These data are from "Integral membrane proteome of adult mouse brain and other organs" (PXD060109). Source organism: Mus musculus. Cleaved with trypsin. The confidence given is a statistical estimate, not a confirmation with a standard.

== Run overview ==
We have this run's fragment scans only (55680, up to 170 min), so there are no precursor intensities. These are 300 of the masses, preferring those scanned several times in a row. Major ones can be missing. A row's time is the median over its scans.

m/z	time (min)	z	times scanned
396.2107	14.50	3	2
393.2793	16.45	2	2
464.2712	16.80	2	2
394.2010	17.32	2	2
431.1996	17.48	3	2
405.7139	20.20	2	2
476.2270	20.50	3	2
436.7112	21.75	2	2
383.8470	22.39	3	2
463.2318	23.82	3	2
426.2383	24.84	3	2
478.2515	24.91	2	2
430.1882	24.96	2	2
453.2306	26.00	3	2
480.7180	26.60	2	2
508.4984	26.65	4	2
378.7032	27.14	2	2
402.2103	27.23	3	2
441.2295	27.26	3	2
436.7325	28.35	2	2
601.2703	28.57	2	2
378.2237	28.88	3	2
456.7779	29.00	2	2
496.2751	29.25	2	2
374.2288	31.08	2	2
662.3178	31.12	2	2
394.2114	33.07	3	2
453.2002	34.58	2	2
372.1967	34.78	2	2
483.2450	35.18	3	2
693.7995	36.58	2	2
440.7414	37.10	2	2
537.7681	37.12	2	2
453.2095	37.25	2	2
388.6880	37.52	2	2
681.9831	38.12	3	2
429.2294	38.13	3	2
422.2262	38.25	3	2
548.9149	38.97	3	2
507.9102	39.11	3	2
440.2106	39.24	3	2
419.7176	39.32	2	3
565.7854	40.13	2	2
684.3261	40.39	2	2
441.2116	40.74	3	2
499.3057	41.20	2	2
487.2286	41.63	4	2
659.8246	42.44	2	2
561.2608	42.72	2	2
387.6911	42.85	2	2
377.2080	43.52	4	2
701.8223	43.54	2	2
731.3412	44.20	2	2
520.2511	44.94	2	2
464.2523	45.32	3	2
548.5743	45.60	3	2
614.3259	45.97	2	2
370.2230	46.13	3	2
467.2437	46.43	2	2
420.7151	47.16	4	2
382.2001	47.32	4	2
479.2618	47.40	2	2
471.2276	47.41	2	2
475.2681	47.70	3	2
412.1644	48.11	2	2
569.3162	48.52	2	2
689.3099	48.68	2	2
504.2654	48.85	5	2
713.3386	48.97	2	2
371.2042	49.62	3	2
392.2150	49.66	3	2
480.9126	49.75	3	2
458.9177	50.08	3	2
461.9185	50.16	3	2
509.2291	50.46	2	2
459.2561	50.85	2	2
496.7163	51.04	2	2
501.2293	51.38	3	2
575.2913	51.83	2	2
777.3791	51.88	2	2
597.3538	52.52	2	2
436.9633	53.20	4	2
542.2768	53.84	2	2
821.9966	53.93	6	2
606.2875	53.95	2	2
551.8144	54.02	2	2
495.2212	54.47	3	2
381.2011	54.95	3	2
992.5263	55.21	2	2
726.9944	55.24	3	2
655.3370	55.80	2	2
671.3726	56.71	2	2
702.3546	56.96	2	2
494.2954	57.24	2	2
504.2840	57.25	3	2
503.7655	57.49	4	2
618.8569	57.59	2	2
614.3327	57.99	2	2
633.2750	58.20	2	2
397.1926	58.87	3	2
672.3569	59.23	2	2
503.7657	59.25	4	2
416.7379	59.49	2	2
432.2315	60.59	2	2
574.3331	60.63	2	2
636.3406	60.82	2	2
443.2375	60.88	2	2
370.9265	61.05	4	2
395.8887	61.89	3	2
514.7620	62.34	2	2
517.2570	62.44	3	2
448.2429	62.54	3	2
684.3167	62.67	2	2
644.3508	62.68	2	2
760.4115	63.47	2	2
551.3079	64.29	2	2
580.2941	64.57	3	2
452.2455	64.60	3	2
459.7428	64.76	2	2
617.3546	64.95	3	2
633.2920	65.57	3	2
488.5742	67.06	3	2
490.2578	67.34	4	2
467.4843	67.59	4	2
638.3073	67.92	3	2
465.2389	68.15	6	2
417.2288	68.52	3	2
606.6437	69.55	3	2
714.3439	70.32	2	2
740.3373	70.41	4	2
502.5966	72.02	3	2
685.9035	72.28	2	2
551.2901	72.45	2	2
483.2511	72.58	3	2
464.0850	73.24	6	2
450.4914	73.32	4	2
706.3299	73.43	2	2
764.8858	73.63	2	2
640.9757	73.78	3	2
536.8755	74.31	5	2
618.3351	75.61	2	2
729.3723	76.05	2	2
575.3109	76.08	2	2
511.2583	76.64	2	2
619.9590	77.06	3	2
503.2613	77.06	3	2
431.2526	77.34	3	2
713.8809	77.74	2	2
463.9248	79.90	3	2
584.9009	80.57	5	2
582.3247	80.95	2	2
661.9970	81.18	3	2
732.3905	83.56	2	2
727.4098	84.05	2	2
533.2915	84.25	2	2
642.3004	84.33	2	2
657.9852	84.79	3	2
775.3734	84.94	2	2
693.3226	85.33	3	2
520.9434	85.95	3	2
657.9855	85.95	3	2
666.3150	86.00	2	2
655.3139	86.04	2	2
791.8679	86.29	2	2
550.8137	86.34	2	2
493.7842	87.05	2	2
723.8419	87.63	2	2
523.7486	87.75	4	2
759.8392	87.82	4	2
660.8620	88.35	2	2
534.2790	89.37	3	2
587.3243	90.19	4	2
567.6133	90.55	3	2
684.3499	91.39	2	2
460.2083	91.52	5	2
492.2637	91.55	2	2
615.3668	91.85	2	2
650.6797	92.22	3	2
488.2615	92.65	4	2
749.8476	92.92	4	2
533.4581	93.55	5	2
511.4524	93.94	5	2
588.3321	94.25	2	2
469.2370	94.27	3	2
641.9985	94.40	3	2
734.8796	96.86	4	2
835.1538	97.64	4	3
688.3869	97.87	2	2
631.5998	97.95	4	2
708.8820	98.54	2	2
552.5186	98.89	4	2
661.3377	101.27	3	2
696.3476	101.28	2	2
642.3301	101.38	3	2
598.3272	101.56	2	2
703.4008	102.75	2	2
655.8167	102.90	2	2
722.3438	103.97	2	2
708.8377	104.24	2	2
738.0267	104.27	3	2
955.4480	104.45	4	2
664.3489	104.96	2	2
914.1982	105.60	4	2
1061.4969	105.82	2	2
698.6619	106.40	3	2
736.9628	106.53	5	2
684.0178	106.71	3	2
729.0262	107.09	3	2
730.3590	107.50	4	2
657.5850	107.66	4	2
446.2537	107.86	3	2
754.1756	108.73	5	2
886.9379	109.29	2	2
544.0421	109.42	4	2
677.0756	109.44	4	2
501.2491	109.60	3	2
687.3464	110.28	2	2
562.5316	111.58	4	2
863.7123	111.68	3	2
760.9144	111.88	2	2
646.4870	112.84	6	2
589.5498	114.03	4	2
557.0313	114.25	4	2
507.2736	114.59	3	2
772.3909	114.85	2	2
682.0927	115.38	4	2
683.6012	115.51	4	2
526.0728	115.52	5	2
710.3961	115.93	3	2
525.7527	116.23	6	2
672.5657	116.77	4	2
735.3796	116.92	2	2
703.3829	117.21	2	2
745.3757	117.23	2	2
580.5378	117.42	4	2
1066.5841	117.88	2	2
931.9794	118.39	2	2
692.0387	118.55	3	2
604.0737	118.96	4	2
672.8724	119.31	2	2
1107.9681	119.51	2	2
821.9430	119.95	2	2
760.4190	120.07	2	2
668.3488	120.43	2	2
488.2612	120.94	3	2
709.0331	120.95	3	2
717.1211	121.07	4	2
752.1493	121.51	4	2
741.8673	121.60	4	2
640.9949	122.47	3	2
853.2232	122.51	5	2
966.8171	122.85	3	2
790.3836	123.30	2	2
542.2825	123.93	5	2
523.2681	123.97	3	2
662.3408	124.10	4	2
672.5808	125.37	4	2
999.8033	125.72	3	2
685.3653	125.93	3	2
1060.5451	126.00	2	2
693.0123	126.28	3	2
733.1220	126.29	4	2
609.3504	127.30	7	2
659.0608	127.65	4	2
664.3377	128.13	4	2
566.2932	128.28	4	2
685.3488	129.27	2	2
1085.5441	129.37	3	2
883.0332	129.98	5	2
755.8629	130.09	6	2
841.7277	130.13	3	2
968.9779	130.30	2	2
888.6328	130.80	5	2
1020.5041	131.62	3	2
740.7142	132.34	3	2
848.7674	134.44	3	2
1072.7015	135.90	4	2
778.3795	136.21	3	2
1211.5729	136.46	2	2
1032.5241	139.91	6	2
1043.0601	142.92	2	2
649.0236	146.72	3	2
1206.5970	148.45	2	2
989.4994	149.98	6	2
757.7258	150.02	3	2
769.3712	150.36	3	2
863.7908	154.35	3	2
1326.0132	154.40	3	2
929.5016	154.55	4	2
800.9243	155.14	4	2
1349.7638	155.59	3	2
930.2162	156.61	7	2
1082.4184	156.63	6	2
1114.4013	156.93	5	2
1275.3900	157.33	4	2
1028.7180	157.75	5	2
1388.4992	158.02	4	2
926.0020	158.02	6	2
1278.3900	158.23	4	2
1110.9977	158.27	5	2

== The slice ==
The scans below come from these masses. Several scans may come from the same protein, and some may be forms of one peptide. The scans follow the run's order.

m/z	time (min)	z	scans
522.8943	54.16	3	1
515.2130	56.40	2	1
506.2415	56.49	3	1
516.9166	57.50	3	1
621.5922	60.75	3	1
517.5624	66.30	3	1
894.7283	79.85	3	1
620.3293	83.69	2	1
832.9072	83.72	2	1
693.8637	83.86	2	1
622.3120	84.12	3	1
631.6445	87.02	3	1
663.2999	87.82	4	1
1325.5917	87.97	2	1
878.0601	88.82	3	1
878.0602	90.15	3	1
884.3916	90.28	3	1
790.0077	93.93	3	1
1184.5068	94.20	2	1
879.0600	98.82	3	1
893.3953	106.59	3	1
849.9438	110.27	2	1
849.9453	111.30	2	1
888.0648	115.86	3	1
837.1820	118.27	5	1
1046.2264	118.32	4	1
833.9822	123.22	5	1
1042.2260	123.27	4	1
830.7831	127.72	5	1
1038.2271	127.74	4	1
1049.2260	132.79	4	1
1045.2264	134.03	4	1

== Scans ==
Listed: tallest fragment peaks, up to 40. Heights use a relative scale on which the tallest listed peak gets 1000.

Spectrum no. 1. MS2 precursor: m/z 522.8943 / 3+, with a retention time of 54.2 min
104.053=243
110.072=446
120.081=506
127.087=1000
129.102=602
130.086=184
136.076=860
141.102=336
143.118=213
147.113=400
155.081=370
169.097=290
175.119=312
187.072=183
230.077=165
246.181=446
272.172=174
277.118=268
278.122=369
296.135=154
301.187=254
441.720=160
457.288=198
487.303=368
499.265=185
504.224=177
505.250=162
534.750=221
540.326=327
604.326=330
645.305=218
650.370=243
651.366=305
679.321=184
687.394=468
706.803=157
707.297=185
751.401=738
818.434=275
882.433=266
Sequence: GPNDDGEMFM[+15.9949]RPGK, probability 0.95
Protein: Cytochrome c1, heme protein, mitochondrial (Cyc1, Q9D0M3)
Peak labels: 127.087 a2 | 129.102 y1-18 | 120.081 imm. F | 687.394 y6-64 | 147.113 y1 | 155.081 b2 | 604.326 y5 | 540.326 y5-64 | 818.434 y7-64 | 882.433 y7 | 301.187 y3 | 104.053 imm. M | 534.750 y9^2+ | 457.288 y4 | 130.086 y1-17 | 441.720 y7^2+ | 706.803 y12^2+

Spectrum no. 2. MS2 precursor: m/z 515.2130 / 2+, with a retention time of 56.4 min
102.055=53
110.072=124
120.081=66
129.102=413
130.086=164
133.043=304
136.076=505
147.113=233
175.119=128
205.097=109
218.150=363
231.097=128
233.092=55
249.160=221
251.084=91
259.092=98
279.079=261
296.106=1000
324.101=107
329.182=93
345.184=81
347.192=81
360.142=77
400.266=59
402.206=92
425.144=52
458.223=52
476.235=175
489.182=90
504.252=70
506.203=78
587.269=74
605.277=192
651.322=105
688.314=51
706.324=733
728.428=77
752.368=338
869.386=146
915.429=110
Sequence: C[+57.0215]YTEEEAK, probability 0.99
Protein: Cytochrome c1, heme protein, mitochondrial (Cyc1, Q9D0M3)
Peak labels: 296.106 a2 | 706.324 y6 | 136.076 imm. Y | 129.102 y1-18 | 218.150 y2 | 133.043 a1 | 147.113 y1 | 605.277 y5 | 476.235 y4 | 130.086 y1-17 | 869.386 y7 | 231.097 internal TE | 324.101 b2 | 259.092 internal EE | 329.182 y3-18 | 489.182 internal TEEE | 347.192 y3 | 506.203 p-18^2+ | 360.142 internal TEE | 587.269 y5-18 | 102.055 imm. E | 425.144 b3 | 458.223 y4-18 | 688.314 y6-18

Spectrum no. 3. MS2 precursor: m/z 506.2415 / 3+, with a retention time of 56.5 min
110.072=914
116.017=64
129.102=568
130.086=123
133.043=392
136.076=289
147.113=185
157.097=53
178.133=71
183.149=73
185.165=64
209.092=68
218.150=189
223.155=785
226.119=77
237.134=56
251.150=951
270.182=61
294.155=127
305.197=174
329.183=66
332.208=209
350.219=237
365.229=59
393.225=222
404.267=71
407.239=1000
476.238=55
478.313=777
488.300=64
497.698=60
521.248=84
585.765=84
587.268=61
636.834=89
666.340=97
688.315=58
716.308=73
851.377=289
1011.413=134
Sequence: HLVGVC[+57.0215]YT[-18.0106]EEEAK, probability 0.45 / HLVGVC[+57.0215]YTE[-18.0106]EEAK, probability 0.40
Positional isomers that this scan does not fully resolve.
Protein: Cytochrome c1, heme protein, mitochondrial (Cyc1, Q9D0M3)
Peak labels for the first candidate: 407.239 b4 | 251.150 b2 | 110.072 imm. H | 223.155 a2 | 129.102 y1-18 | 133.043 imm. C(cam) | 136.076 imm. Y | 851.377 y7 | 350.219 b3 | 332.208 b3-18 | 218.150 y2 | 147.113 y1 | 1011.413 y8 | 130.086 y1-17 | 666.340 b6 | 521.248 b9^2+ | 585.765 b10^2+ | 329.183 y3-18 | 488.300 b5-18 | 587.268 y5-18 | 270.182 internal LVG | 497.698 y8-17^2+ | 688.315 y6 | 476.238 y4 | 157.097 internal VG

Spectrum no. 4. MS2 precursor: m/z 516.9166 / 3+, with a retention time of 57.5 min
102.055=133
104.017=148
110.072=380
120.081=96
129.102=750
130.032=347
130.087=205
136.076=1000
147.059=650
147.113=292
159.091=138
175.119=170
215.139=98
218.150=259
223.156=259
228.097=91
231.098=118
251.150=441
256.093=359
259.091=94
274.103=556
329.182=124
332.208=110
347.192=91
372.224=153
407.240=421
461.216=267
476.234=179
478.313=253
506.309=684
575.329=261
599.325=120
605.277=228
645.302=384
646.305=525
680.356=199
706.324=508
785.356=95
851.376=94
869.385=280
Against scan 2, this peptide measures about 519.32 Da heavier. Shared peaks include scan 2's y1, y2, y3, y4, y5, y6 and y7.
Sequence: HLVGVC[+71.0371]YTEEEAK, probability 0.90
Protein: Cytochrome c1, heme protein, mitochondrial (Cyc1, Q9D0M3)
Peak labels: 136.076 imm. Y | 129.102 y1-18 | 506.309 b5 | 706.324 y6 | 251.150 b2 | 407.240 b4 | 110.072 imm. H | 147.113 y1 | 869.385 y7 | 218.150 y2 | 223.156 a2 | 478.313 a5 | 605.277 y5 | 130.087 y1-17 | 680.356 b6 | 476.234 y4 | 102.055 imm. E | 329.182 y3-18 | 231.098 internal TE | 332.208 b3-18 | 851.376 y7-18 | 259.091 internal EE | 347.192 y3

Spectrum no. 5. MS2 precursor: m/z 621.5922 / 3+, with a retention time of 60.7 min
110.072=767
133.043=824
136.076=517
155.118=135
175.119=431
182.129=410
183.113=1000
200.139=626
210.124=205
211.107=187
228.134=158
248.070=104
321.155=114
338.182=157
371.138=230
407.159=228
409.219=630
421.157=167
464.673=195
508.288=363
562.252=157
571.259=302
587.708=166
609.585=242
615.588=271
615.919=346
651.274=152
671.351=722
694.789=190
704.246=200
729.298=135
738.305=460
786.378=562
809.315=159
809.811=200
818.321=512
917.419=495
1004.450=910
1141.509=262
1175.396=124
Sequence: QVC[+57.0215]SSC[+57.0215]HSMDYVAYR, probability 0.99
Protein: Cytochrome c1, heme protein, mitochondrial (Cyc1, Q9D0M3)
Peak labels: 1004.450 y8 | 133.043 imm. C(cam) | 110.072 imm. H | 671.351 y5 | 409.219 y3 | 200.139 a2 | 786.378 y6 | 136.076 imm. Y | 818.321 y13^2+ | 917.419 y7 | 738.305 y12^2+ | 175.119 y1 | 508.288 y4 | 615.919 p-17^3+ | 571.259 y9^2+ | 615.588 p-18^3+ | 1141.509 y9 | 371.138 b3-17 | 210.124 b2-18 | 809.811 y13-17^2+ | 704.246 b6-18 | 464.673 b8-18^2+ | 694.789 y11^2+ | 211.107 b2-17 | 421.157 b7-18^2+ | 587.708 b10-18^2+ | 809.315 y13-18^2+ | 228.134 b2 | 562.252 y9-18^2+ | 338.182 y2 | 651.274 y10^2+ | 729.298 y12-18^2+ | 1175.396 b10-17 | 321.155 y2-17 | 248.070 internal C[+57.0215]S

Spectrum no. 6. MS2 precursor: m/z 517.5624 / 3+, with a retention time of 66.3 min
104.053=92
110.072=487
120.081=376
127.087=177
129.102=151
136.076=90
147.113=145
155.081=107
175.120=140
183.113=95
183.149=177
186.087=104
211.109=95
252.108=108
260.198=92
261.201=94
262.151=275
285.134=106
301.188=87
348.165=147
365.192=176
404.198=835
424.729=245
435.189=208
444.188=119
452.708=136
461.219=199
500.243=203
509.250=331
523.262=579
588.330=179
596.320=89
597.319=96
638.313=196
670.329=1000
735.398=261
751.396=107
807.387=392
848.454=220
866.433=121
Against scan 1, this peptide measures about 16.00 Da lighter. The peaks in common include that scan's b2, y1 and y3. Moved by the same mass: that scan's y5 to 588.330, y7 to 866.433.
Sequence: GPNDDGEMFMRPGK, probability 0.90
Protein: Cytochrome c1, heme protein, mitochondrial (Cyc1, Q9D0M3)
Peak labels: 120.081 imm. F | 735.398 y6 | 588.330 y5 | 127.087 a2 | 129.102 y1-18 | 147.113 y1 | 866.433 y7 | 155.081 b2 | 104.053 imm. M | 301.188 y3

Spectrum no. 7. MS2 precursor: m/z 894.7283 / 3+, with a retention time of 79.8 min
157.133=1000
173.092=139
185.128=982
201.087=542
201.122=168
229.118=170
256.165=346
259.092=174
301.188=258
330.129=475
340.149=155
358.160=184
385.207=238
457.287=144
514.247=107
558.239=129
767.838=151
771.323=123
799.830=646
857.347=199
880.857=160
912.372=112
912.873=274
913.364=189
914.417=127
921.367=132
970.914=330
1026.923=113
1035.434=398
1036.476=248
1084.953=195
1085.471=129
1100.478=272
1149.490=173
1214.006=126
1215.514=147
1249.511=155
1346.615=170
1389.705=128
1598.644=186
Sequence: ALAEEVEVQDGPNDDGEM[+31.9898]FM[+15.9949]RPGK, probability 0.85
Protein: Cytochrome c1, heme protein, mitochondrial (Cyc1, Q9D0M3)
Peak labels: 157.133 a2 | 185.128 b2 | 799.830 y14^2+ | 201.087 internal AE | 330.129 internal AEE | 1035.434 y18^2+ | 256.165 b3 | 970.914 y17^2+ | 912.873 y16-17^2+ | 1100.478 y9 | 301.188 y3 | 385.207 b4 | 857.347 y15^2+ | 1084.953 y19^2+ | 1598.644 y14 | 358.160 internal EEV | 259.092 internal EE | 1149.490 y20^2+ | 229.118 internal EV | 201.122 internal EV-28 | 1249.511 y22^2+ | 340.149 internal EEV-18 | 1215.514 y10 | 457.287 y4 | 173.092 internal AE-28 | 921.367 y16^2+ | 914.417 y7 | 1214.006 y21^2+ | 771.323 y13^2+ | 1026.923 y18-17^2+ | 912.372 y16-18^2+ | 514.247 b5

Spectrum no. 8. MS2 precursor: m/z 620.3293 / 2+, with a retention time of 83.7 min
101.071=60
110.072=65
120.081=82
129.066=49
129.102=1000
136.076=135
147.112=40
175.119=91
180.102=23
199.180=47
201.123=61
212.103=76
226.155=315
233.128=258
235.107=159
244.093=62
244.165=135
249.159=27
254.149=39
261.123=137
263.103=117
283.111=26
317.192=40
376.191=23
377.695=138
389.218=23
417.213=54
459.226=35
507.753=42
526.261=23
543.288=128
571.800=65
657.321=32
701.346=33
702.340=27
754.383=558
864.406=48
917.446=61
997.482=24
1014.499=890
Sequence: PKPYPNPEAAR, probability 0.99
Protein: Cytochrome c1, heme protein, mitochondrial (Cyc1, Q9D0M3)
Peak labels: 1014.499 y9 | 754.383 y7 | 226.155 b2 | 233.128 internal PY-28 | 377.695 y7^2+ | 261.123 internal PY | 136.076 imm. Y | 543.288 y5 | 175.119 y1 | 212.103 internal PN | 571.800 y10^2+ | 917.446 y8 | 507.753 y9^2+ | 317.192 y3 | 459.226 y8^2+ | 389.218 internal KPY | 526.261 y5-17

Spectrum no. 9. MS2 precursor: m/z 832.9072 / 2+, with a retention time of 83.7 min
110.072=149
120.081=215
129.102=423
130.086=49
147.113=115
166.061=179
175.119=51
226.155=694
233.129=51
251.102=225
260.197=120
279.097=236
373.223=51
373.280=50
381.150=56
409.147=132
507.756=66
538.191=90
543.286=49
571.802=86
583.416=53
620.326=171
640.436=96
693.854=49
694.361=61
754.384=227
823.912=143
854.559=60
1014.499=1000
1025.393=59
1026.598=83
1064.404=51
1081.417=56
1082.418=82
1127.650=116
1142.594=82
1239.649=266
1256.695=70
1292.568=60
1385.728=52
Compared with scan 8, the neutral mass is about 425.16 Da heavier. The peaks in common include scan 8's y1, y5, y7, y9, y9^2+ and y10^2+.
Sequence: DYFPKPYPNPEAAR, probability 0.99
Protein: Cytochrome c1, heme protein, mitochondrial (Cyc1, Q9D0M3)
Peak labels: 1014.499 y9 | 226.155 internal PK | 1239.649 y11 | 279.097 b2 | 754.384 y7 | 251.102 a2 | 120.081 imm. F | 620.326 y11^2+ | 571.802 y10^2+ | 1142.594 y10 | 507.756 y9^2+ | 694.361 y12^2+ iso1 | 373.223 internal FPK | 175.119 y1 | 693.854 y12^2+ | 543.286 y5

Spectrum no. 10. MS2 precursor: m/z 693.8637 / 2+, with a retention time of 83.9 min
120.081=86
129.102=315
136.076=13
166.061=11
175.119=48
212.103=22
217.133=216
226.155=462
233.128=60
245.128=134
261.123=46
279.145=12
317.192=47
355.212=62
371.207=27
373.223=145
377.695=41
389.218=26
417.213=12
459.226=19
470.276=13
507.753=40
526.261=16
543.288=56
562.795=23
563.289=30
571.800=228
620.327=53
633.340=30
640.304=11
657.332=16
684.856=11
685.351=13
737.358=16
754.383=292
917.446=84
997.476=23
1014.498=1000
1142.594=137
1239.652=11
Relative to scan 8, the neutral mass is about 147.07 Da heavier. Shared peaks include that scan's y5, y7, y7^2+, y8, y8^2+, y9, y9^2+ and y10^2+. Shifted by that mass: that scan's b2 to 373.223 (b3 here).
Sequence: FPKPYPNPEAAR, probability 0.99
Protein: Cytochrome c1, heme protein, mitochondrial (Cyc1, Q9D0M3)
Peak labels: 1014.498 y9 | 226.155 internal PK | 754.383 y7 | 571.800 y10^2+ | 217.133 a2 | 373.223 b3 | 1142.594 y10 | 245.128 b2 | 120.081 imm. F | 917.446 y8 | 355.212 b3-18 | 233.128 internal PY-28 | 543.288 y5 | 620.327 y11^2+ | 175.119 y1 | 317.192 y3 | 261.123 internal PY | 377.695 y7^2+ | 507.753 y9^2+ | 563.289 y10-17^2+ | 633.340 b5 | 389.218 internal KPY | 997.476 y9-17 | 562.795 y10-18^2+ | 212.103 internal PN | 459.226 y8^2+ | 737.358 y7-17 | 526.261 y5-17 | 657.332 y6 | 685.351 p-17^2+ | 470.276 b4 | 136.076 imm. Y | 1239.652 y11 | 640.304 y6-17 | 684.856 p-18^2+

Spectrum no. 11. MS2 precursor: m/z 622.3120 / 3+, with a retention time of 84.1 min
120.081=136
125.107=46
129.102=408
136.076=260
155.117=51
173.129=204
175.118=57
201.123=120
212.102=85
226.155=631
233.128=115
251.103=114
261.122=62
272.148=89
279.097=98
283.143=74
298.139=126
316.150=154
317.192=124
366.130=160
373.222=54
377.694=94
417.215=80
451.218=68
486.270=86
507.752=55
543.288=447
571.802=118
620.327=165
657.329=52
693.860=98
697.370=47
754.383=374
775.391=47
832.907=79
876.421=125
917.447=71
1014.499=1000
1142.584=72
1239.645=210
Compared with scan 9, this peptide measures about 200.11 Da heavier. Recurring here: scan 9's y7, y9, y9^2+, y10, y10^2+, y11, y11^2+ and y12^2+.
Sequence: LSDYFPKPYPNPEAAR, probability 0.99
Protein: Cytochrome c1, heme protein, mitochondrial (Cyc1, Q9D0M3)
Peak labels: 1014.499 y9 | 226.155 internal PK | 543.288 y5 | 754.383 y7 | 136.076 imm. Y | 1239.645 y11 | 173.129 a2 | 620.327 y11^2+ | 366.130 internal SDY | 316.150 b3 | 120.081 imm. F | 298.139 b3-18 | 876.421 y15^2+ | 317.192 y3 | 201.123 b2 | 571.802 y10^2+ | 233.128 internal PY-28 | 251.103 internal DY-28 | 279.097 internal DY | 693.860 y12^2+ | 377.694 y7^2+ | 272.148 y5^2+ | 486.270 internal PKPY | 212.102 internal PN | 417.215 b7-18^2+ | 832.907 y14^2+ | 1142.584 y10 | 917.447 y8 | 261.122 internal PY | 175.118 y1 | 507.752 y9^2+ | 373.222 internal FPK | 657.329 y6 | 775.391 y13^2+ | 697.370 internal PKPYPN

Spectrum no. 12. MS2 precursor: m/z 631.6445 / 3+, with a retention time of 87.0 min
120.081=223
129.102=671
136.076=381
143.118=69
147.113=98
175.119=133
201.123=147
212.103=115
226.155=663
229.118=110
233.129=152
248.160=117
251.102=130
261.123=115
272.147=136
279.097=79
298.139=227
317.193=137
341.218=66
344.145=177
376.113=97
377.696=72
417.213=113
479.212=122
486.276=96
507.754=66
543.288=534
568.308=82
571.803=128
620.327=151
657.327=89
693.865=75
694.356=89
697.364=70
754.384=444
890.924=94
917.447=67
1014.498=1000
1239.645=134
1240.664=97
Relative to scan 11, this peptide measures about 28.00 Da heavier. Shared peaks include scan 11's y7^2+, y8, y9, y9^2+, y10^2+, y11, y11^2+ and y12^2+. Shifted by that mass: scan 11's b2 to 229.118, b3 to 344.145.
Sequence: [+27.9949]-LSDYFPKPYPNPEAAR, probability 0.55 / LS[+27.9949]DYFPKPYPNPEAAR, probability 0.30
Positional isomers that this scan does not fully resolve.
Protein: Cytochrome c1, heme protein, mitochondrial (Cyc1, Q9D0M3)
Peak labels for the first candidate: 1014.498 y9 | 226.155 internal PK | 543.288 y5 | 754.384 y7 | 136.076 imm. Y | 298.139 internal PEA | 120.081 imm. F | 344.145 b3 | 233.129 internal PY-28 | 620.327 y11^2+ | 201.123 a2 | 317.193 y3 | 272.147 y5^2+ | 1239.645 y11 | 175.119 y1 | 251.102 internal DY-28 | 571.803 y10^2+ | 212.103 internal PN | 261.123 internal PY | 229.118 b2 | 657.327 y6 | 279.097 internal DY | 693.865 y12^2+ | 377.696 y7^2+ | 697.364 internal PKPYPN | 917.447 y8 | 507.754 y9^2+

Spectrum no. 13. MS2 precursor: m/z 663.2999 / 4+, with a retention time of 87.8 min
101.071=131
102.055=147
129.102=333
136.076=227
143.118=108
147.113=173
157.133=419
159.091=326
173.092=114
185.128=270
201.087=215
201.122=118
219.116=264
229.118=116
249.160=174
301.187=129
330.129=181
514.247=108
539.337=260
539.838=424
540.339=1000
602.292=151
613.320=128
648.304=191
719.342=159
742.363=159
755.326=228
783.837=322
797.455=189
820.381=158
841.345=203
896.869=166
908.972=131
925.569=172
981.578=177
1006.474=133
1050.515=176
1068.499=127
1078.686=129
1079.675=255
Compared with scan 7, this peptide measures about 31.99 Da lighter. Recurring here: that scan's b2, b5 and y3. Shifted by that mass, divided by the ion's charge: that scan's y9 to 1068.499, y13^2+ to 755.326, y14^2+ to 783.837, y15^2+ to 841.345.
Sequence: ALAEEVEVQDGPNDDGEM[+15.9949]FMRPGK, probability 0.50 / ALAEEVEVQDGPNDDGEMFM[+15.9949]RPGK, probability 0.35
Positional isomers that this scan does not fully resolve.
Protein: Cytochrome c1, heme protein, mitochondrial (Cyc1, Q9D0M3)
Peak labels for the first candidate: 157.133 a2 | 129.102 y1-18 | 783.837 y14^2+ | 185.128 b2 | 755.326 y13^2+ | 841.345 y15^2+ | 330.129 internal AEE | 147.113 y1 | 896.869 y16-17^2+ | 742.363 b7 | 102.055 imm. E | 101.071 imm. Q | 301.187 y3 | 613.320 b6 | 1068.499 y9 | 514.247 b5

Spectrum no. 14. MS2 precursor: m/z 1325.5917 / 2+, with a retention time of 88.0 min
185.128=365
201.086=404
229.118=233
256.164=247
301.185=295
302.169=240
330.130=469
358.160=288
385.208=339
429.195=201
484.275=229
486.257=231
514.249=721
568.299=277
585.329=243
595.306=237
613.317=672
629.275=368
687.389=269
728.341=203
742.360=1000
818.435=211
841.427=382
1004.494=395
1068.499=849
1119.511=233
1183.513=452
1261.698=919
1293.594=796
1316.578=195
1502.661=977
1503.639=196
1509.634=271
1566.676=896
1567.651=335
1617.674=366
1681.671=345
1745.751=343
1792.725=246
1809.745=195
Against scan 7, this peptide measures about 31.99 Da lighter. The peaks in common include scan 7's b2, b3, b4, b5 and y3. Shifted by that mass: that scan's y9 to 1068.499, y10 to 1183.513, y14 to 1566.676.
Sequence: ALAEEVEVQDGPNDDGEM[+15.9949]FMRPGK, probability 0.55 / ALAEEVEVQDGPNDDGEMFM[+15.9949]RPGK, probability 0.45
Positional isomers that this scan does not fully resolve.
Protein: Cytochrome c1, heme protein, mitochondrial (Cyc1, Q9D0M3)
Peak labels for the first candidate: 742.360 b7 | 1502.661 y14-64 | 1566.676 y14 | 1068.499 y9 | 1293.594 p-64^2+ | 514.249 b5 | 613.317 b6 | 330.130 internal AEE | 1183.513 y10 | 201.086 internal AE | 1004.494 y9-64 | 841.427 b8 | 185.128 b2 | 1681.671 y15 | 1745.751 y16-64 | 385.208 b4 | 301.185 y3 | 358.160 internal EEV | 1509.634 y13 | 256.164 b3 | 1792.725 y16-17 | 595.306 b6-18 | 229.118 internal EV | 486.257 a5 | 818.435 y7-64 | 429.195 internal AEEV | 1316.578 p-18^2+ | 1809.745 y16

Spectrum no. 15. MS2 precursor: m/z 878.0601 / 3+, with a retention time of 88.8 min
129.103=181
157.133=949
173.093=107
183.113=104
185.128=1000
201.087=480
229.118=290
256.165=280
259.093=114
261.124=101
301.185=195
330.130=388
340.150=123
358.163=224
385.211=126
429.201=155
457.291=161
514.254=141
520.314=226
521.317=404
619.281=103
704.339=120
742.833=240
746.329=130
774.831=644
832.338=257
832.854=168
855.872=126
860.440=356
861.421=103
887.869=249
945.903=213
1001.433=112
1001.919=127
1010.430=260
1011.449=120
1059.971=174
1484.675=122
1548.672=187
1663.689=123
Sequence: ALAEEVEVQDGPNDD[-18.0106]GEM[+15.9949]FMRPGK, probability 0.20 / ALAEEVEVQDGPNDD[-18.0106]GEMFM[+15.9949]RPGK, probability 0.05 / ALAEEVEVQDGPND[-18.0106]DGEMFM[+15.9949]RPGK, probability 0.05
Positional isomers that this scan does not fully resolve.
Protein: Cytochrome c1, heme protein, mitochondrial (Cyc1, Q9D0M3), if the peptide is right
Peak labels for the first candidate: 185.128 b2 | 157.133 a2 | 774.831 y14^2+ | 201.087 internal AE | 330.130 internal AEE | 229.118 internal EV | 256.165 b3 | 1010.430 y18^2+ | 832.338 y15^2+ | 887.869 y16-17^2+ | 742.833 y14-64^2+ | 358.163 internal EEV | 945.903 y17^2+ | 301.185 y3 | 1548.672 y14 | 129.103 y1-18 | 1059.971 y19^2+ | 457.291 y4 | 429.201 internal AEEV | 514.254 b5 | 746.329 y13^2+ | 1001.919 y18-17^2+ | 385.211 b4 | 340.150 internal EEV-18 | 1663.689 y15 | 259.093 internal EE | 1001.433 y18-18^2+ | 173.093 internal AE-28

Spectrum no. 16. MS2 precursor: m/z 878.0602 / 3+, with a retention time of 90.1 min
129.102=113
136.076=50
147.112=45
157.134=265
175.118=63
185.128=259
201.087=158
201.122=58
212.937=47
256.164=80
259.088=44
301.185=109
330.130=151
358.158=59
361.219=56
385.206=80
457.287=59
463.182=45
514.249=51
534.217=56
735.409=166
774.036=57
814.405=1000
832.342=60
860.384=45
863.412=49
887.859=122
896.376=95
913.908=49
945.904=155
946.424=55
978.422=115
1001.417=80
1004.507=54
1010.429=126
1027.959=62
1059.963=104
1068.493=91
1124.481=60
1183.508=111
Sequence: ALAEEVEVQD[-18.0106]GPNDDGEM[+15.9949]FMRPGK, probability 0.35 / ALAEEVEVQDGPND[-18.0106]DGEM[+15.9949]FMRPGK, probability 0.35 / ALAEEVEVQDGPND[-18.0106]DGEMFM[+15.9949]RPGK, probability 0.15
Positional isomers that this scan does not fully resolve.
Protein: Cytochrome c1, heme protein, mitochondrial (Cyc1, Q9D0M3)
Peak labels for the first candidate: 157.134 a2 | 185.128 b2 | 201.087 internal AE | 945.904 y17^2+ | 330.130 internal AEE | 1010.429 y18^2+ | 887.859 y16-17^2+ | 978.422 y18-64^2+ | 129.102 y1-18 | 1183.508 y10 | 301.185 y3 | 1059.963 y19^2+ | 896.376 y16^2+ | 1068.493 y9 | 256.164 b3 | 1001.417 y18-18^2+ | 385.206 b4 | 1027.959 y19-64^2+ | 832.342 y15^2+ | 1124.481 y20^2+ | 358.158 internal EEV | 457.287 y4 | 514.249 b5 | 913.908 y17-64^2+ | 147.112 y1

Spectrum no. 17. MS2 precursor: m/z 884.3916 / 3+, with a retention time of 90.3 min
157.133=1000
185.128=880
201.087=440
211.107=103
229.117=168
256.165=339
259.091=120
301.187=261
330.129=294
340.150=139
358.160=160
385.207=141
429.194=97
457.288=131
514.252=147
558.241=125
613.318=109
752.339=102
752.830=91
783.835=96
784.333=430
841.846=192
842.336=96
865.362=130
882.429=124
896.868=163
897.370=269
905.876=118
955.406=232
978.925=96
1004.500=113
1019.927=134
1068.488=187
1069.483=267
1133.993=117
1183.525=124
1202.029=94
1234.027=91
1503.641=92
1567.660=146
Compared with scan 7, the neutral mass is about 31.01 Da lighter. Shared peaks include that scan's b2, b3, b4, b5, y3 and y4. Moved by the same mass, divided by the ion's charge: scan 7's y14 to 1567.660, y14^2+ to 784.333, y15^2+ to 841.846, y16^2+ to 905.876, y17^2+ to 955.406.
Sequence: ALAEEVEVQDGPN[+0.9840]DDGEM[+15.9949]FMRPGK, probability 0.55 / ALAEEVEVQDGPN[+0.9840]DDGEMFM[+15.9949]RPGK, probability 0.40
Positional isomers that this scan does not fully resolve.
Protein: Cytochrome c1, heme protein, mitochondrial (Cyc1, Q9D0M3)
Peak labels for the first candidate: 157.133 a2 | 185.128 b2 | 201.087 internal AE | 784.333 y14^2+ | 256.165 b3 | 330.129 internal AEE | 897.370 y16-17^2+ | 301.187 y3 | 955.406 y17^2+ | 841.846 y15^2+ | 1068.488 y9 | 229.117 internal EV | 896.868 y16-18^2+ | 358.160 internal EEV | 514.252 b5 | 1567.660 y14 | 385.207 b4 | 340.150 internal EEV-18 | 1019.927 y18^2+ | 457.288 y4 | 882.429 y7 | 1183.525 y10 | 259.091 internal EE | 905.876 y16^2+ | 1133.993 y20^2+ | 1004.500 y9-64 | 613.318 b6 | 211.107 internal EV-18 | 1202.029 y22-64^2+ | 1234.027 y22^2+

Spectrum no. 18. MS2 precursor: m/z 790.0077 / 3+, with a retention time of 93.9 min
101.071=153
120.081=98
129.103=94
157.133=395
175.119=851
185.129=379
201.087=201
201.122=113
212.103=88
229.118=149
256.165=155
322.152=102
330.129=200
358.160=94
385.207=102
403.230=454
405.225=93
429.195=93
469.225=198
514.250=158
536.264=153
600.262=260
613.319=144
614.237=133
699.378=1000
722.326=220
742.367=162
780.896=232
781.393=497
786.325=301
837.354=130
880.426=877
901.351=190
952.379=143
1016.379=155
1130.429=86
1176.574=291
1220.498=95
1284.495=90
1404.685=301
Against scan 7, the neutral mass is about 314.16 Da lighter. Shared peaks include that scan's b2, b3, b4 and b5. Moved by the same mass, divided by the ion's charge: scan 7's y7 to 600.262 (y4 here), y9 to 786.325 (y6 here), y10 to 901.351 (y7 here), y13^2+ to 614.237 (y10^2+ here), y14 to 1284.495 (y11 here).
Sequence: ALAEEVEVQDGPNDDGEMFM[+15.9949]R, probability 0.98
Protein: Cytochrome c1, heme protein, mitochondrial (Cyc1, Q9D0M3)
Peak labels: 175.119 y1 | 157.133 a2 | 185.129 b2 | 786.325 y6 | 600.262 y4 | 722.326 y6-64 | 201.087 internal AE | 330.129 internal AEE | 469.225 y3 | 901.351 y7 | 742.367 b7 | 514.250 b5 | 1016.379 y8 | 256.165 b3 | 536.264 y4-64 | 101.071 imm. Q | 229.118 internal EV | 613.319 b6 | 952.379 y8-64 | 614.237 y10^2+ | 837.354 y7-64 | 201.122 internal EV-28 | 322.152 y2 | 385.207 b4 | 120.081 imm. F | 1220.498 y11-64 | 358.160 internal EEV | 429.195 internal AEEV | 405.225 y3-64 | 1284.495 y11 | 212.103 internal PN | 1130.429 y9

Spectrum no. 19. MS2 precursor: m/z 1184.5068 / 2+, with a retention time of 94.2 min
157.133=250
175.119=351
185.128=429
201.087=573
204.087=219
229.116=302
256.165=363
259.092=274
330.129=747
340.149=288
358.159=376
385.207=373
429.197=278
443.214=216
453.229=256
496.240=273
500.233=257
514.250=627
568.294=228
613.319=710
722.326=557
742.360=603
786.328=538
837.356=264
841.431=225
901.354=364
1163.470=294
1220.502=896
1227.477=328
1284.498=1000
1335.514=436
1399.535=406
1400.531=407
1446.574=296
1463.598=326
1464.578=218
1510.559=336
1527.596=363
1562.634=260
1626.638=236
Same neutral mass as scan 18, in a different charge state and at about the same time. A modification may sit on another residue here, which would move the fragments between the two sites. The peaks in common include that scan's b4, b5, b6, b7, y1, y6, y7 and y11.
Sequence: ALAEEVEVQDGPNDDGEM[+15.9949]FMR, probability 0.95
Protein: Cytochrome c1, heme protein, mitochondrial (Cyc1, Q9D0M3)
Peak labels: 1284.498 y11 | 1220.502 y11-64 | 330.129 internal AEE | 613.319 b6 | 514.250 b5 | 742.360 b7 | 201.087 internal AE | 722.326 y6-64 | 786.328 y6 | 185.128 b2 | 1400.531 y12 iso1 | 1399.535 y12 | 358.159 internal EEV | 385.207 b4 | 901.354 y7 | 256.165 b3 | 1527.596 y13 | 175.119 y1 | 1510.559 y13-17 | 1227.477 y10 | 229.116 internal EV | 1163.470 y10-64 | 340.149 internal EEV-18 | 429.197 internal AEEV | 259.092 internal EE | 496.240 b5-18 | 837.356 y7-64 | 453.229 y3 | 157.133 a2 | 1626.638 y14 | 841.431 b8 | 443.214 internal LAEE

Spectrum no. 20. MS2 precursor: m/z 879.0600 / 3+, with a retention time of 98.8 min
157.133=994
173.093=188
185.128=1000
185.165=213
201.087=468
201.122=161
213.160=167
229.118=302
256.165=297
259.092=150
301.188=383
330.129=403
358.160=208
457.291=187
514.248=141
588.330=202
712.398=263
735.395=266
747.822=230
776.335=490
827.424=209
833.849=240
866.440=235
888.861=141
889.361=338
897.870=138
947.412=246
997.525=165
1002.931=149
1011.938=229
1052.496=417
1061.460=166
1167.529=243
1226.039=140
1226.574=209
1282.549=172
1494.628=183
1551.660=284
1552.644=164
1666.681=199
Relative to scan 6, the neutral mass is about 1084.49 Da heavier. The peaks in common include scan 6's y3, y5, y6 and y7.
Sequence: ALAEEVEVQDGPN[+0.9840]DDGEMFMRPGK, probability 0.98
Protein: Cytochrome c1, heme protein, mitochondrial (Cyc1, Q9D0M3)
Peak labels: 185.128 b2 | 157.133 a2 | 776.335 y14^2+ | 201.087 internal AE | 1052.496 y9 | 330.129 internal AEE | 301.188 y3 | 889.361 y16-17^2+ | 229.118 internal EV | 256.165 b3 | 1551.660 y14 | 735.395 y6 | 947.412 y17^2+ | 1167.529 y10 | 833.849 y15^2+ | 866.440 y7 | 747.822 y13^2+ | 1011.938 y18^2+ | 358.160 internal EEV | 588.330 y5 | 1666.681 y15 | 173.093 internal AE-28 | 457.291 y4 | 1494.628 y13 | 1282.549 y11 | 1061.460 y19^2+ | 201.122 internal EV-28 | 259.092 internal EE | 1002.931 y18-18^2+ | 514.248 b5 | 888.861 y16-18^2+ | 1226.039 y22^2+ | 897.870 y16^2+

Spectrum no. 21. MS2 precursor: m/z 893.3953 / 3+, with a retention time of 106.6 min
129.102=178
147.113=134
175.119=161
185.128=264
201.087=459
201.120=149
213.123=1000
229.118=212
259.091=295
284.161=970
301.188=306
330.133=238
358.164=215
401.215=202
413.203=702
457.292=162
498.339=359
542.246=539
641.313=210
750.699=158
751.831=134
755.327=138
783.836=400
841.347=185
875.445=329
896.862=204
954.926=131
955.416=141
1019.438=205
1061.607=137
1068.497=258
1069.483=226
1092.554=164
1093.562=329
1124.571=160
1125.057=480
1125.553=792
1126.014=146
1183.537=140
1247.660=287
Relative to scan 1, the neutral mass is about 1111.50 Da heavier. Shared peaks include that scan's y1, y3 and y4.
Sequence: [+27.9949]-ALAEEVEVQDGPNDDGEM[+15.9949]FMRPGK, probability 0.60 / [+27.9949]-ALAEEVEVQDGPNDDGEMFM[+15.9949]RPGK, probability 0.25
Positional isomers that this scan does not fully resolve.
Protein: Cytochrome c1, heme protein, mitochondrial (Cyc1, Q9D0M3)
Peak labels for the first candidate: 213.123 b2 | 284.161 b3 | 413.203 b4 | 542.246 b5 | 201.087 internal AE | 783.836 y14^2+ | 301.188 y3 | 259.091 internal EE | 185.128 a2 | 1068.497 y9 | 358.164 internal EEV | 229.118 internal EV | 641.313 b6 | 1019.438 y18^2+ | 896.862 y16-17^2+ | 841.347 y15^2+ | 129.102 y1-18 | 457.292 y4 | 755.327 y13^2+ | 147.113 y1

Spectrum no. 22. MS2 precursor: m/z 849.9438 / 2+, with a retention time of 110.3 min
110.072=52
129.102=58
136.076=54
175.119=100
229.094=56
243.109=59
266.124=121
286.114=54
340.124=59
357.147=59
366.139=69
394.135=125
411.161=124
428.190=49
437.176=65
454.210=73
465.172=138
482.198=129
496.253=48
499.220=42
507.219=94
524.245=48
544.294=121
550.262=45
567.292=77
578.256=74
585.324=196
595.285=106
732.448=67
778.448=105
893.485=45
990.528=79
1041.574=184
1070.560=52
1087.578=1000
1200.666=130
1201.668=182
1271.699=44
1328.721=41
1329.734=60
Sequence: AANNGALPPDLS[+27.9949]YIVR, probability 0.85
Protein: Cytochrome c1, heme protein, mitochondrial (Cyc1, Q9D0M3)
Peak labels: 1087.578 y9 | 1201.668 y10 iso1 | 1200.666 y10 | 482.198 b6-17 | 411.161 b5-17 | 544.294 y9^2+ | 595.285 b7-17 | 778.448 y6 | 175.119 y1 | 990.528 y8 | 1329.734 y12 iso1 | 243.109 internal NGA | 229.094 internal NN | 286.114 internal NNG | 136.076 imm. Y | 1070.560 y9-17 | 428.190 b5 | 1271.699 y11 | 1328.721 y12

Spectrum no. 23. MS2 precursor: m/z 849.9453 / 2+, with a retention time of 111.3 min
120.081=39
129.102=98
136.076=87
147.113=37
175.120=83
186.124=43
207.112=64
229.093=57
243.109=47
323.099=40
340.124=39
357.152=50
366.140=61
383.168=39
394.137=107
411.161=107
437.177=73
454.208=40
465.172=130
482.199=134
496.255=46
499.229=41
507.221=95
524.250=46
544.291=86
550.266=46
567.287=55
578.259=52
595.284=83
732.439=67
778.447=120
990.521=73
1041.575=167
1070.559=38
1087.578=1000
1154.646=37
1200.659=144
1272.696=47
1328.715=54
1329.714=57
Sequence: AANNGALPPDLS[+27.9949]YIVR, probability 0.35
Protein: Cytochrome c1, heme protein, mitochondrial (Cyc1, Q9D0M3), if the peptide is right
Peak labels: 1087.578 y9 | 1200.659 y10 | 482.199 b6-17 | 778.447 y6 | 411.161 b5-17 | 136.076 imm. Y | 544.291 y9^2+ | 175.120 y1 | 595.284 b7-17 | 990.521 y8 | 1329.714 y12 iso1 | 229.093 internal NN | 1328.715 y12 | 357.152 internal ANNG | 243.109 internal NGA | 499.229 b6 | 1070.559 y9-17

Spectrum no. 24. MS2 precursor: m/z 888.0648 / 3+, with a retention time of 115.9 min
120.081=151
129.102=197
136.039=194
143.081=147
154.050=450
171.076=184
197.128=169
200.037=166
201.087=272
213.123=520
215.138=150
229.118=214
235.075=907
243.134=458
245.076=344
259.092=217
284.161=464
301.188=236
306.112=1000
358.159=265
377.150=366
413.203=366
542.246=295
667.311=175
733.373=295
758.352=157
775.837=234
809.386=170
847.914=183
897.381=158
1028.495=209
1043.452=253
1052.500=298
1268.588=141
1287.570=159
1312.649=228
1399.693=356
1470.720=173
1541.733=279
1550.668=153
Sequence: [+27.9949]-ALAEEVEVQDGPNDDGEMFMRPGK, probability 0.40
Protein: Cytochrome c1, heme protein, mitochondrial (Cyc1, Q9D0M3), if the peptide is right
Peak labels: 213.123 b2 | 284.161 b3 | 413.203 b4 | 1052.500 y9 | 542.246 b5 | 358.159 internal EEV | 301.188 y3 | 775.837 y14^2+ | 129.102 y1-18 | 897.381 y16^2+ | 1550.668 y14 | 120.081 imm. F

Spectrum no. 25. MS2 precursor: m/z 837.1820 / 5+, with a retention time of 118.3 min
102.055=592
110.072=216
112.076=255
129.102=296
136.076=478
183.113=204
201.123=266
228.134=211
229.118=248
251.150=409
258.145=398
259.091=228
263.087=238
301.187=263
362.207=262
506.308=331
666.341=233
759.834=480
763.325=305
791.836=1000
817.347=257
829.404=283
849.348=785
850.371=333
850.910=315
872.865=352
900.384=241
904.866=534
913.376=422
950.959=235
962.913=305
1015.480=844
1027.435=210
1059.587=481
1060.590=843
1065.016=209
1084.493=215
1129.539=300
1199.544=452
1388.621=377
Sequence: HLVGVC[+57.0215]YTEEEAKALAEEVEVQDGPNDDGEM[+15.9949]FM[+15.9949]RPGK, probability 0.90
Protein: Cytochrome c1, heme protein, mitochondrial (Cyc1, Q9D0M3)
Peak labels: 791.836 y14^2+ | 1015.480 b18^2+ | 849.348 y15^2+ | 102.055 imm. E | 904.866 y16-17^2+ | 759.834 y14-64^2+ | 136.076 imm. Y | 913.376 y16^2+ | 251.150 b2 | 1388.621 b12 | 506.308 b5 | 763.325 y13^2+ | 962.913 y17^2+ | 1129.539 b20^2+ | 129.102 y1-18 | 829.404 b7 | 201.123 internal EV-28 | 301.187 y3 | 817.347 y15-64^2+ | 229.118 internal EV | 950.959 b17^2+ | 666.341 b6 | 259.091 internal EE | 110.072 imm. H | 1084.493 y9 | 228.134 internal VQ | 1027.435 y18^2+ | 1065.016 b19^2+

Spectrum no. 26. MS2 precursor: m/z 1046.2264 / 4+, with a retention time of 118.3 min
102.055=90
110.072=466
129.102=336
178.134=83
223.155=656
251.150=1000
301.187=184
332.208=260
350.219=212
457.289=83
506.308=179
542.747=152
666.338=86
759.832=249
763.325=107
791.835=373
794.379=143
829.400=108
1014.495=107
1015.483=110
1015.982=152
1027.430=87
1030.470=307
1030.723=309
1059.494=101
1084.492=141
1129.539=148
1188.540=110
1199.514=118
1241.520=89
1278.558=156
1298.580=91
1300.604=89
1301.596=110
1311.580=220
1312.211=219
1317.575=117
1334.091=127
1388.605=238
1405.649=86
The same neutral mass as scan 25, at another charge and at about the same time. Shared peaks include that scan's b12, b18^2+, b20^2+, y3, y9, y13^2+, y14^2+ and y18^2+.
Sequence: HLVGVC[+57.0215]YTEEEAKALAEEVEVQDGPNDDGEM[+15.9949]FM[+15.9949]RPGK, probability 0.99
Protein: Cytochrome c1, heme protein, mitochondrial (Cyc1, Q9D0M3)
Peak labels: 251.150 b2 | 223.155 a2 | 110.072 imm. H | 791.835 y14^2+ | 129.102 y1-18 | 332.208 b3-18 | 759.832 y14-64^2+ | 1388.605 b12 | 350.219 b3 | 301.187 y3 | 506.308 b5 | 542.747 y9^2+ | 1015.982 b18^2+ iso1 | 1129.539 b20^2+ | 794.379 b14^2+ | 1084.492 y9 | 1199.514 y10 | 1317.575 b11 | 1015.483 b18^2+ | 1188.540 b10 | 829.400 b7 | 763.325 y13^2+ | 1059.494 b9 | 102.055 imm. E | 1241.520 y22^2+ | 1300.604 b23^2+ | 1027.430 y18^2+ | 666.338 b6 | 457.289 y4

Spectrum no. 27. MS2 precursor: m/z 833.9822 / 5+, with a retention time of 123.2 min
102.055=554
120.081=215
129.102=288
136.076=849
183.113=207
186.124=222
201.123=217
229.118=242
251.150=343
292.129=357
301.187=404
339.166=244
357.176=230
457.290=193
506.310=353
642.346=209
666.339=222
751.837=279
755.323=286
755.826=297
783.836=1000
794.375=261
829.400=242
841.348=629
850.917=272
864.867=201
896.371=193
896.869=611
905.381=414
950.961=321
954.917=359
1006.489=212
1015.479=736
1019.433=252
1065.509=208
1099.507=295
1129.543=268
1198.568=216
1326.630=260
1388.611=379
Against scan 25, the neutral mass is about 16.00 Da lighter. Recurring here: that scan's b5, b6, b7, b12, b17^2+, b18^2+, b20^2+ and y3. Shifted by that mass, divided by the ion's charge: scan 25's y13^2+ to 755.323, y14^2+ to 783.836, y15^2+ to 841.348, y16^2+ to 905.381, y17^2+ to 954.917.
Sequence: HLVGVC[+57.0215]YTEEEAKALAEEVEVQDGPNDDGEM[+15.9949]FMRPGK, probability 0.70 / HLVGVC[+57.0215]YTEEEAKALAEEVEVQDGPNDDGEMFM[+15.9949]RPGK, probability 0.20
Positional isomers that this scan does not fully resolve.
Protein: Cytochrome c1, heme protein, mitochondrial (Cyc1, Q9D0M3)
Peak labels for the first candidate: 783.836 y14^2+ | 136.076 imm. Y | 1015.479 b18^2+ | 841.348 y15^2+ | 896.869 y16-17^2+ | 102.055 imm. E | 905.381 y16^2+ | 301.187 y3 | 1388.611 b12 | 954.917 y17^2+ | 506.310 b5 | 251.150 b2 | 950.961 b17^2+ | 755.826 y13^2+ iso1 | 129.102 y1-18 | 755.323 y13^2+ | 751.837 y14-64^2+ | 850.917 b15^2+ | 1129.543 b20^2+ | 794.375 b14^2+ | 1019.433 y18^2+ | 339.166 internal EVQ-18 | 229.118 internal EV | 829.400 b7 | 357.176 internal EVQ | 186.124 y2-18 | 666.339 b6 | 201.123 internal EV-28 | 120.081 imm. F | 1006.489 b18-18^2+ | 457.290 y4 | 896.371 y16-18^2+

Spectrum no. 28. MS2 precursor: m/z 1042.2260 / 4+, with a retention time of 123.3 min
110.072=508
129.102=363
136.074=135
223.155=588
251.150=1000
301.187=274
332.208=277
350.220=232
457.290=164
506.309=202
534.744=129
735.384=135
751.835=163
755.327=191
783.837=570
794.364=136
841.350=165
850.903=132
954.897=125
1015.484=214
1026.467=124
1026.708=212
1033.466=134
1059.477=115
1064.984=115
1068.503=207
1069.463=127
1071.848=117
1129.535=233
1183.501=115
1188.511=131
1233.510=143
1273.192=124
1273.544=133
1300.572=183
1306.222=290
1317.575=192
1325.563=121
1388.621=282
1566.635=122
Relative to scan 25, this peptide measures about 16.00 Da lighter. The peaks in common include scan 25's b2, b5, b12, b18^2+, b20^2+ and y3. Moved by the same mass, divided by the ion's charge: scan 25's y9 to 1068.503, y13^2+ to 755.327, y14^2+ to 783.837, y15^2+ to 841.350, y17^2+ to 954.897.
Sequence: HLVGVC[+57.0215]YTEEEAKALAEEVEVQDGPNDDGEM[+15.9949]FMRPGK, probability 0.85 / HLVGVC[+57.0215]YTEEEAKALAEEVEVQDGPNDDGEMFM[+15.9949]RPGK, probability 0.15
Positional isomers that this scan does not fully resolve.
Protein: Cytochrome c1, heme protein, mitochondrial (Cyc1, Q9D0M3)
Peak labels for the first candidate: 251.150 b2 | 223.155 a2 | 783.837 y14^2+ | 110.072 imm. H | 129.102 y1-18 | 1388.621 b12 | 332.208 b3-18 | 301.187 y3 | 1129.535 b20^2+ | 350.220 b3 | 1015.484 b18^2+ | 1068.503 y9 | 506.309 b5 | 1317.575 b11 | 755.327 y13^2+ | 841.350 y15^2+ | 457.290 y4 | 751.835 y14-64^2+ | 1233.510 y22^2+ | 794.364 b14^2+ | 136.074 imm. Y | 735.384 y6 | 1033.466 b28^3+ | 850.903 b15^2+ | 534.744 y9^2+ | 954.897 y17^2+ | 1183.501 y10 | 1059.477 b9

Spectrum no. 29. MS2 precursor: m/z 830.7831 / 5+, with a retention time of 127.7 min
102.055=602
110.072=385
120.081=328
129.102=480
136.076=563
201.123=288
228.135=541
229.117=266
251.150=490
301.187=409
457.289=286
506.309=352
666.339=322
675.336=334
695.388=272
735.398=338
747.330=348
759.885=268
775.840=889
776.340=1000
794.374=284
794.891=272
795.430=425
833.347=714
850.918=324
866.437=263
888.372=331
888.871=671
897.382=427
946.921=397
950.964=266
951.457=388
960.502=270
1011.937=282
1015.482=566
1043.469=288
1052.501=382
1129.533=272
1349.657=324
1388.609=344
Against scan 28, the neutral mass is about 16.00 Da lighter. The peaks in common include that scan's b12, b14^2+, b15^2+, b18^2+, b20^2+, y3, y4 and y6. Shifted by that mass, divided by the ion's charge: scan 28's y9 to 1052.501, y13^2+ to 747.330, y14^2+ to 775.840, y15^2+ to 833.347.
Sequence: HLVGVC[+57.0215]YTEEEAKALAEEVEVQDGPNDDGEMFMRPGK, probability 0.99
Protein: Cytochrome c1, heme protein, mitochondrial (Cyc1, Q9D0M3)
Peak labels: 776.340 y14^2+ iso1 | 775.840 y14^2+ | 833.347 y15^2+ | 888.871 y16-17^2+ | 102.055 imm. E | 1015.482 b18^2+ | 136.076 imm. Y | 228.135 internal VQ | 251.150 b2 | 129.102 y1-18 | 897.382 y16^2+ | 301.187 y3 | 946.921 y17^2+ | 110.072 imm. H | 1052.501 y9 | 506.309 b5 | 747.330 y13^2+ | 1388.609 b12 | 735.398 y6 | 888.372 y16-18^2+ | 120.081 imm. F | 850.918 b15^2+ | 666.339 b6 | 201.123 internal EV-28 | 457.289 y4 | 794.374 b14^2+ | 1129.533 b20^2+ | 229.117 internal EV | 950.964 b17^2+ | 866.437 y7

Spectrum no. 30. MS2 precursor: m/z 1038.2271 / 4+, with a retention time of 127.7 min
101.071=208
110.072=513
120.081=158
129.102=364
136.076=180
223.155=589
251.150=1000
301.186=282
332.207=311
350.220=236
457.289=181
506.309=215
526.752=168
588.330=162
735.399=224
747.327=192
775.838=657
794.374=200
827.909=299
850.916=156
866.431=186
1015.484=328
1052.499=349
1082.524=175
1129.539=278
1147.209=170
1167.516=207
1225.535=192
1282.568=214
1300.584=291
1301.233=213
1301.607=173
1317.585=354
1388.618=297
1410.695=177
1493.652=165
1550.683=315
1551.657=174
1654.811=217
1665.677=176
Same neutral mass as scan 29, in a different charge state and at about the same time. Shared peaks include scan 29's b20^2+, y3, y4, y6, y7, y9, y13^2+ and y14^2+.
Sequence: HLVGVC[+57.0215]YTEEEAKALAEEVEVQDGPNDDGEMFMRPGK, probability 0.99
Protein: Cytochrome c1, heme protein, mitochondrial (Cyc1, Q9D0M3)
Peak labels: 251.150 b2 | 775.838 y14^2+ | 223.155 a2 | 110.072 imm. H | 129.102 y1-18 | 1317.585 b11 | 1052.499 y9 | 1015.484 b18^2+ | 1550.683 y14 | 332.207 b3-18 | 1388.618 b12 | 1300.584 y35^3+ | 301.186 y3 | 1129.539 b20^2+ | 350.220 b3 | 735.399 y6 | 506.309 b5 | 1282.568 y11 | 101.071 imm. Q | 1167.516 y10 | 794.374 b14^2+ | 1225.535 y22^2+ | 747.327 y13^2+ | 866.431 y7 | 457.289 y4 | 136.076 imm. Y | 1665.677 y15 | 526.752 y9^2+ | 1493.652 y13 | 588.330 y5 | 120.081 imm. F | 850.916 b15^2+

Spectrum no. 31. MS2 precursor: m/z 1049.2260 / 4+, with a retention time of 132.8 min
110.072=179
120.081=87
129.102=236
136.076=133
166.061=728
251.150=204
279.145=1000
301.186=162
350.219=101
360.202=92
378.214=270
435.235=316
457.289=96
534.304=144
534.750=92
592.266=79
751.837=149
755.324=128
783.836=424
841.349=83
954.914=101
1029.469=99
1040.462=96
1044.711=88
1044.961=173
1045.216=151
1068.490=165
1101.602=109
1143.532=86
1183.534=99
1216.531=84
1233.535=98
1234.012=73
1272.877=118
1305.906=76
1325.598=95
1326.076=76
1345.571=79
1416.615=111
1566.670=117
Relative to scan 28, the neutral mass is about 28.00 Da heavier. Recurring here: scan 28's y4, y9, y9^2+, y13^2+, y14^2+, y15^2+, y17^2+ and y22^2+. Moved by the same mass: that scan's b2 to 279.145, b3 to 378.214, b5 to 534.304, b11 to 1345.571, b12 to 1416.615.
Sequence: [+27.9949]-HLVGVC[+57.0215]YTEEEAKALAEEVEVQDGPNDDGEM[+15.9949]FMRPGK, probability 0.65 / [+27.9949]-HLVGVC[+57.0215]YTEEEAKALAEEVEVQDGPNDDGEMFM[+15.9949]RPGK, probability 0.25
Positional isomers that this scan does not fully resolve.
Protein: Cytochrome c1, heme protein, mitochondrial (Cyc1, Q9D0M3)
Peak labels for the first candidate: 279.145 b2 | 166.061 b1 | 783.836 y14^2+ | 435.235 b4 | 378.214 b3 | 129.102 y1-18 | 251.150 a2 | 110.072 imm. H | 1044.961 p-17^4+ | 1068.490 y9 | 301.186 y3 | 1045.216 p-17^4+ iso1 | 751.837 y14-64^2+ | 534.304 b5 | 136.076 imm. Y | 755.324 y13^2+ | 1566.670 y14 | 1416.615 b12 | 954.914 y17^2+ | 350.219 a3 | 1183.534 y10 | 1029.469 b18^2+ | 1233.535 y22^2+ | 457.289 y4 | 1325.598 y24^2+ | 360.202 b3-18 | 534.750 y9^2+ | 1044.711 p-18^4+ | 120.081 imm. F | 1143.532 b20^2+ | 1216.531 b10 | 841.349 y15^2+ | 1345.571 b11 | 592.266 y10^2+ | 1305.906 y35^3+

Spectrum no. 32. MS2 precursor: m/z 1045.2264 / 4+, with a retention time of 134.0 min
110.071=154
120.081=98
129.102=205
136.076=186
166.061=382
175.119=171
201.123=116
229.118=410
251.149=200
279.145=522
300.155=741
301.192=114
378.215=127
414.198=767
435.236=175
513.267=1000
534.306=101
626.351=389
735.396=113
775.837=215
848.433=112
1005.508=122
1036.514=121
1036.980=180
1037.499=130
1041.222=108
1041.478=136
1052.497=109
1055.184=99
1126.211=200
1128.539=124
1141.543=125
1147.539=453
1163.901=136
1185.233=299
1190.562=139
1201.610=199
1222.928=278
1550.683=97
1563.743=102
Sequence: [+27.9949]-HLVGVC[+57.0215]YTEEEAKALAEEVEVQDGPNDDGEMFMRPGK, probability 0.40
Protein: Cytochrome c1, heme protein, mitochondrial (Cyc1, Q9D0M3), if the peptide is right
Peak labels: 279.145 b2 | 166.061 b1 | 775.837 y14^2+ | 129.102 y1-18 | 251.149 a2 | 136.076 imm. Y | 435.236 b4 | 110.071 imm. H | 378.215 b3 | 301.192 y3 | 735.396 y6 | 1052.497 y9 | 534.306 b5 | 120.081 imm. F | 1550.683 y14

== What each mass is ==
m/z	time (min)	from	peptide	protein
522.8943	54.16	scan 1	GPNDDGEMFM[+15.9949]RPGK	Cyc1
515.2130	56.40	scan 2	C[+57.0215]YTEEEAK	Cyc1
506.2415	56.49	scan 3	HLVGVC[+57.0215]YT[-18.0106]EEEAK (site uncertain)	Cyc1
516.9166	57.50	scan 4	HLVGVC[+71.0371]YTEEEAK	Cyc1
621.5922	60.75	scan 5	QVC[+57.0215]SSC[+57.0215]HSMDYVAYR	Cyc1
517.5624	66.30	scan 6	GPNDDGEMFMRPGK	Cyc1
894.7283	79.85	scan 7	ALAEEVEVQDGPNDDGEM[+31.9898]FM[+15.9949]RPGK	Cyc1
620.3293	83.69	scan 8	PKPYPNPEAAR	Cyc1
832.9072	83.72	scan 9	DYFPKPYPNPEAAR	Cyc1
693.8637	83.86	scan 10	FPKPYPNPEAAR	Cyc1
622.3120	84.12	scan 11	LSDYFPKPYPNPEAAR	Cyc1
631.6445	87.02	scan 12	[+27.9949]-LSDYFPKPYPNPEAAR (site uncertain)	Cyc1
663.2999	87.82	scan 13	ALAEEVEVQDGPNDDGEM[+15.9949]FMRPGK (site uncertain)	Cyc1
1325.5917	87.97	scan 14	ALAEEVEVQDGPNDDGEM[+15.9949]FMRPGK (site uncertain)	Cyc1
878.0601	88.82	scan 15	ALAEEVEVQDGPNDD[-18.0106]GEM[+15.9949]FMRPGK (only a guess)	Cyc1, if the peptide is right
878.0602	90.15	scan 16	ALAEEVEVQD[-18.0106]GPNDDGEM[+15.9949]FMRPGK (site uncertain)	Cyc1
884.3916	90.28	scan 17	ALAEEVEVQDGPN[+0.9840]DDGEM[+15.9949]FMRPGK (site uncertain)	Cyc1
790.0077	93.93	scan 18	ALAEEVEVQDGPNDDGEMFM[+15.9949]R	Cyc1
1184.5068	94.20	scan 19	ALAEEVEVQDGPNDDGEM[+15.9949]FMR	Cyc1
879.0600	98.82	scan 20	ALAEEVEVQDGPN[+0.9840]DDGEMFMRPGK	Cyc1
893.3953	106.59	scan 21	[+27.9949]-ALAEEVEVQDGPNDDGEM[+15.9949]FMRPGK (site uncertain)	Cyc1
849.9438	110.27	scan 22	AANNGALPPDLS[+27.9949]YIVR	Cyc1
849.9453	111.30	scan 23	AANNGALPPDLS[+27.9949]YIVR (only a guess)	Cyc1, if the peptide is right
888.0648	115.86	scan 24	[+27.9949]-ALAEEVEVQDGPNDDGEMFMRPGK (only a guess)	Cyc1, if the peptide is right
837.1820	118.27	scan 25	HLVGVC[+57.0215]YTEEEAKALAEEVEVQDGPNDDGEM[+15.9949]FM[+15.9949]RPGK	Cyc1
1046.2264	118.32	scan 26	HLVGVC[+57.0215]YTEEEAKALAEEVEVQDGPNDDGEM[+15.9949]FM[+15.9949]RPGK	Cyc1
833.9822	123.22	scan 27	HLVGVC[+57.0215]YTEEEAKALAEEVEVQDGPNDDGEM[+15.9949]FMRPGK (site uncertain)	Cyc1
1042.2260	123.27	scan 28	HLVGVC[+57.0215]YTEEEAKALAEEVEVQDGPNDDGEM[+15.9949]FMRPGK (site uncertain)	Cyc1
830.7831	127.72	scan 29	HLVGVC[+57.0215]YTEEEAKALAEEVEVQDGPNDDGEMFMRPGK	Cyc1
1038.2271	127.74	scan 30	HLVGVC[+57.0215]YTEEEAKALAEEVEVQDGPNDDGEMFMRPGK	Cyc1
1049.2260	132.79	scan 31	[+27.9949]-HLVGVC[+57.0215]YTEEEAKALAEEVEVQDGPNDDGEM[+15.9949]FMRPGK (site uncertain)	Cyc1
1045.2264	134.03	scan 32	[+27.9949]-HLVGVC[+57.0215]YTEEEAKALAEEVEVQDGPNDDGEMFMRPGK (only a guess)	Cyc1, if the peptide is right

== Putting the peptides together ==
- Scans 1, 2, 3, 4, 5, 6, 7, 8, 9, 10, 11, 12, 13, 14, 16, 17, 18, 19, 20, 21, 22, 25, 26, 27, 28, 29, 30 and 31: 12 peptides of Cytochrome c1, heme protein, mitochondrial (Cyc1, Q9D0M3). These scans cover residues 119-202 of its 325 residues. Scans 15, 23, 24 and 32 may belong here too.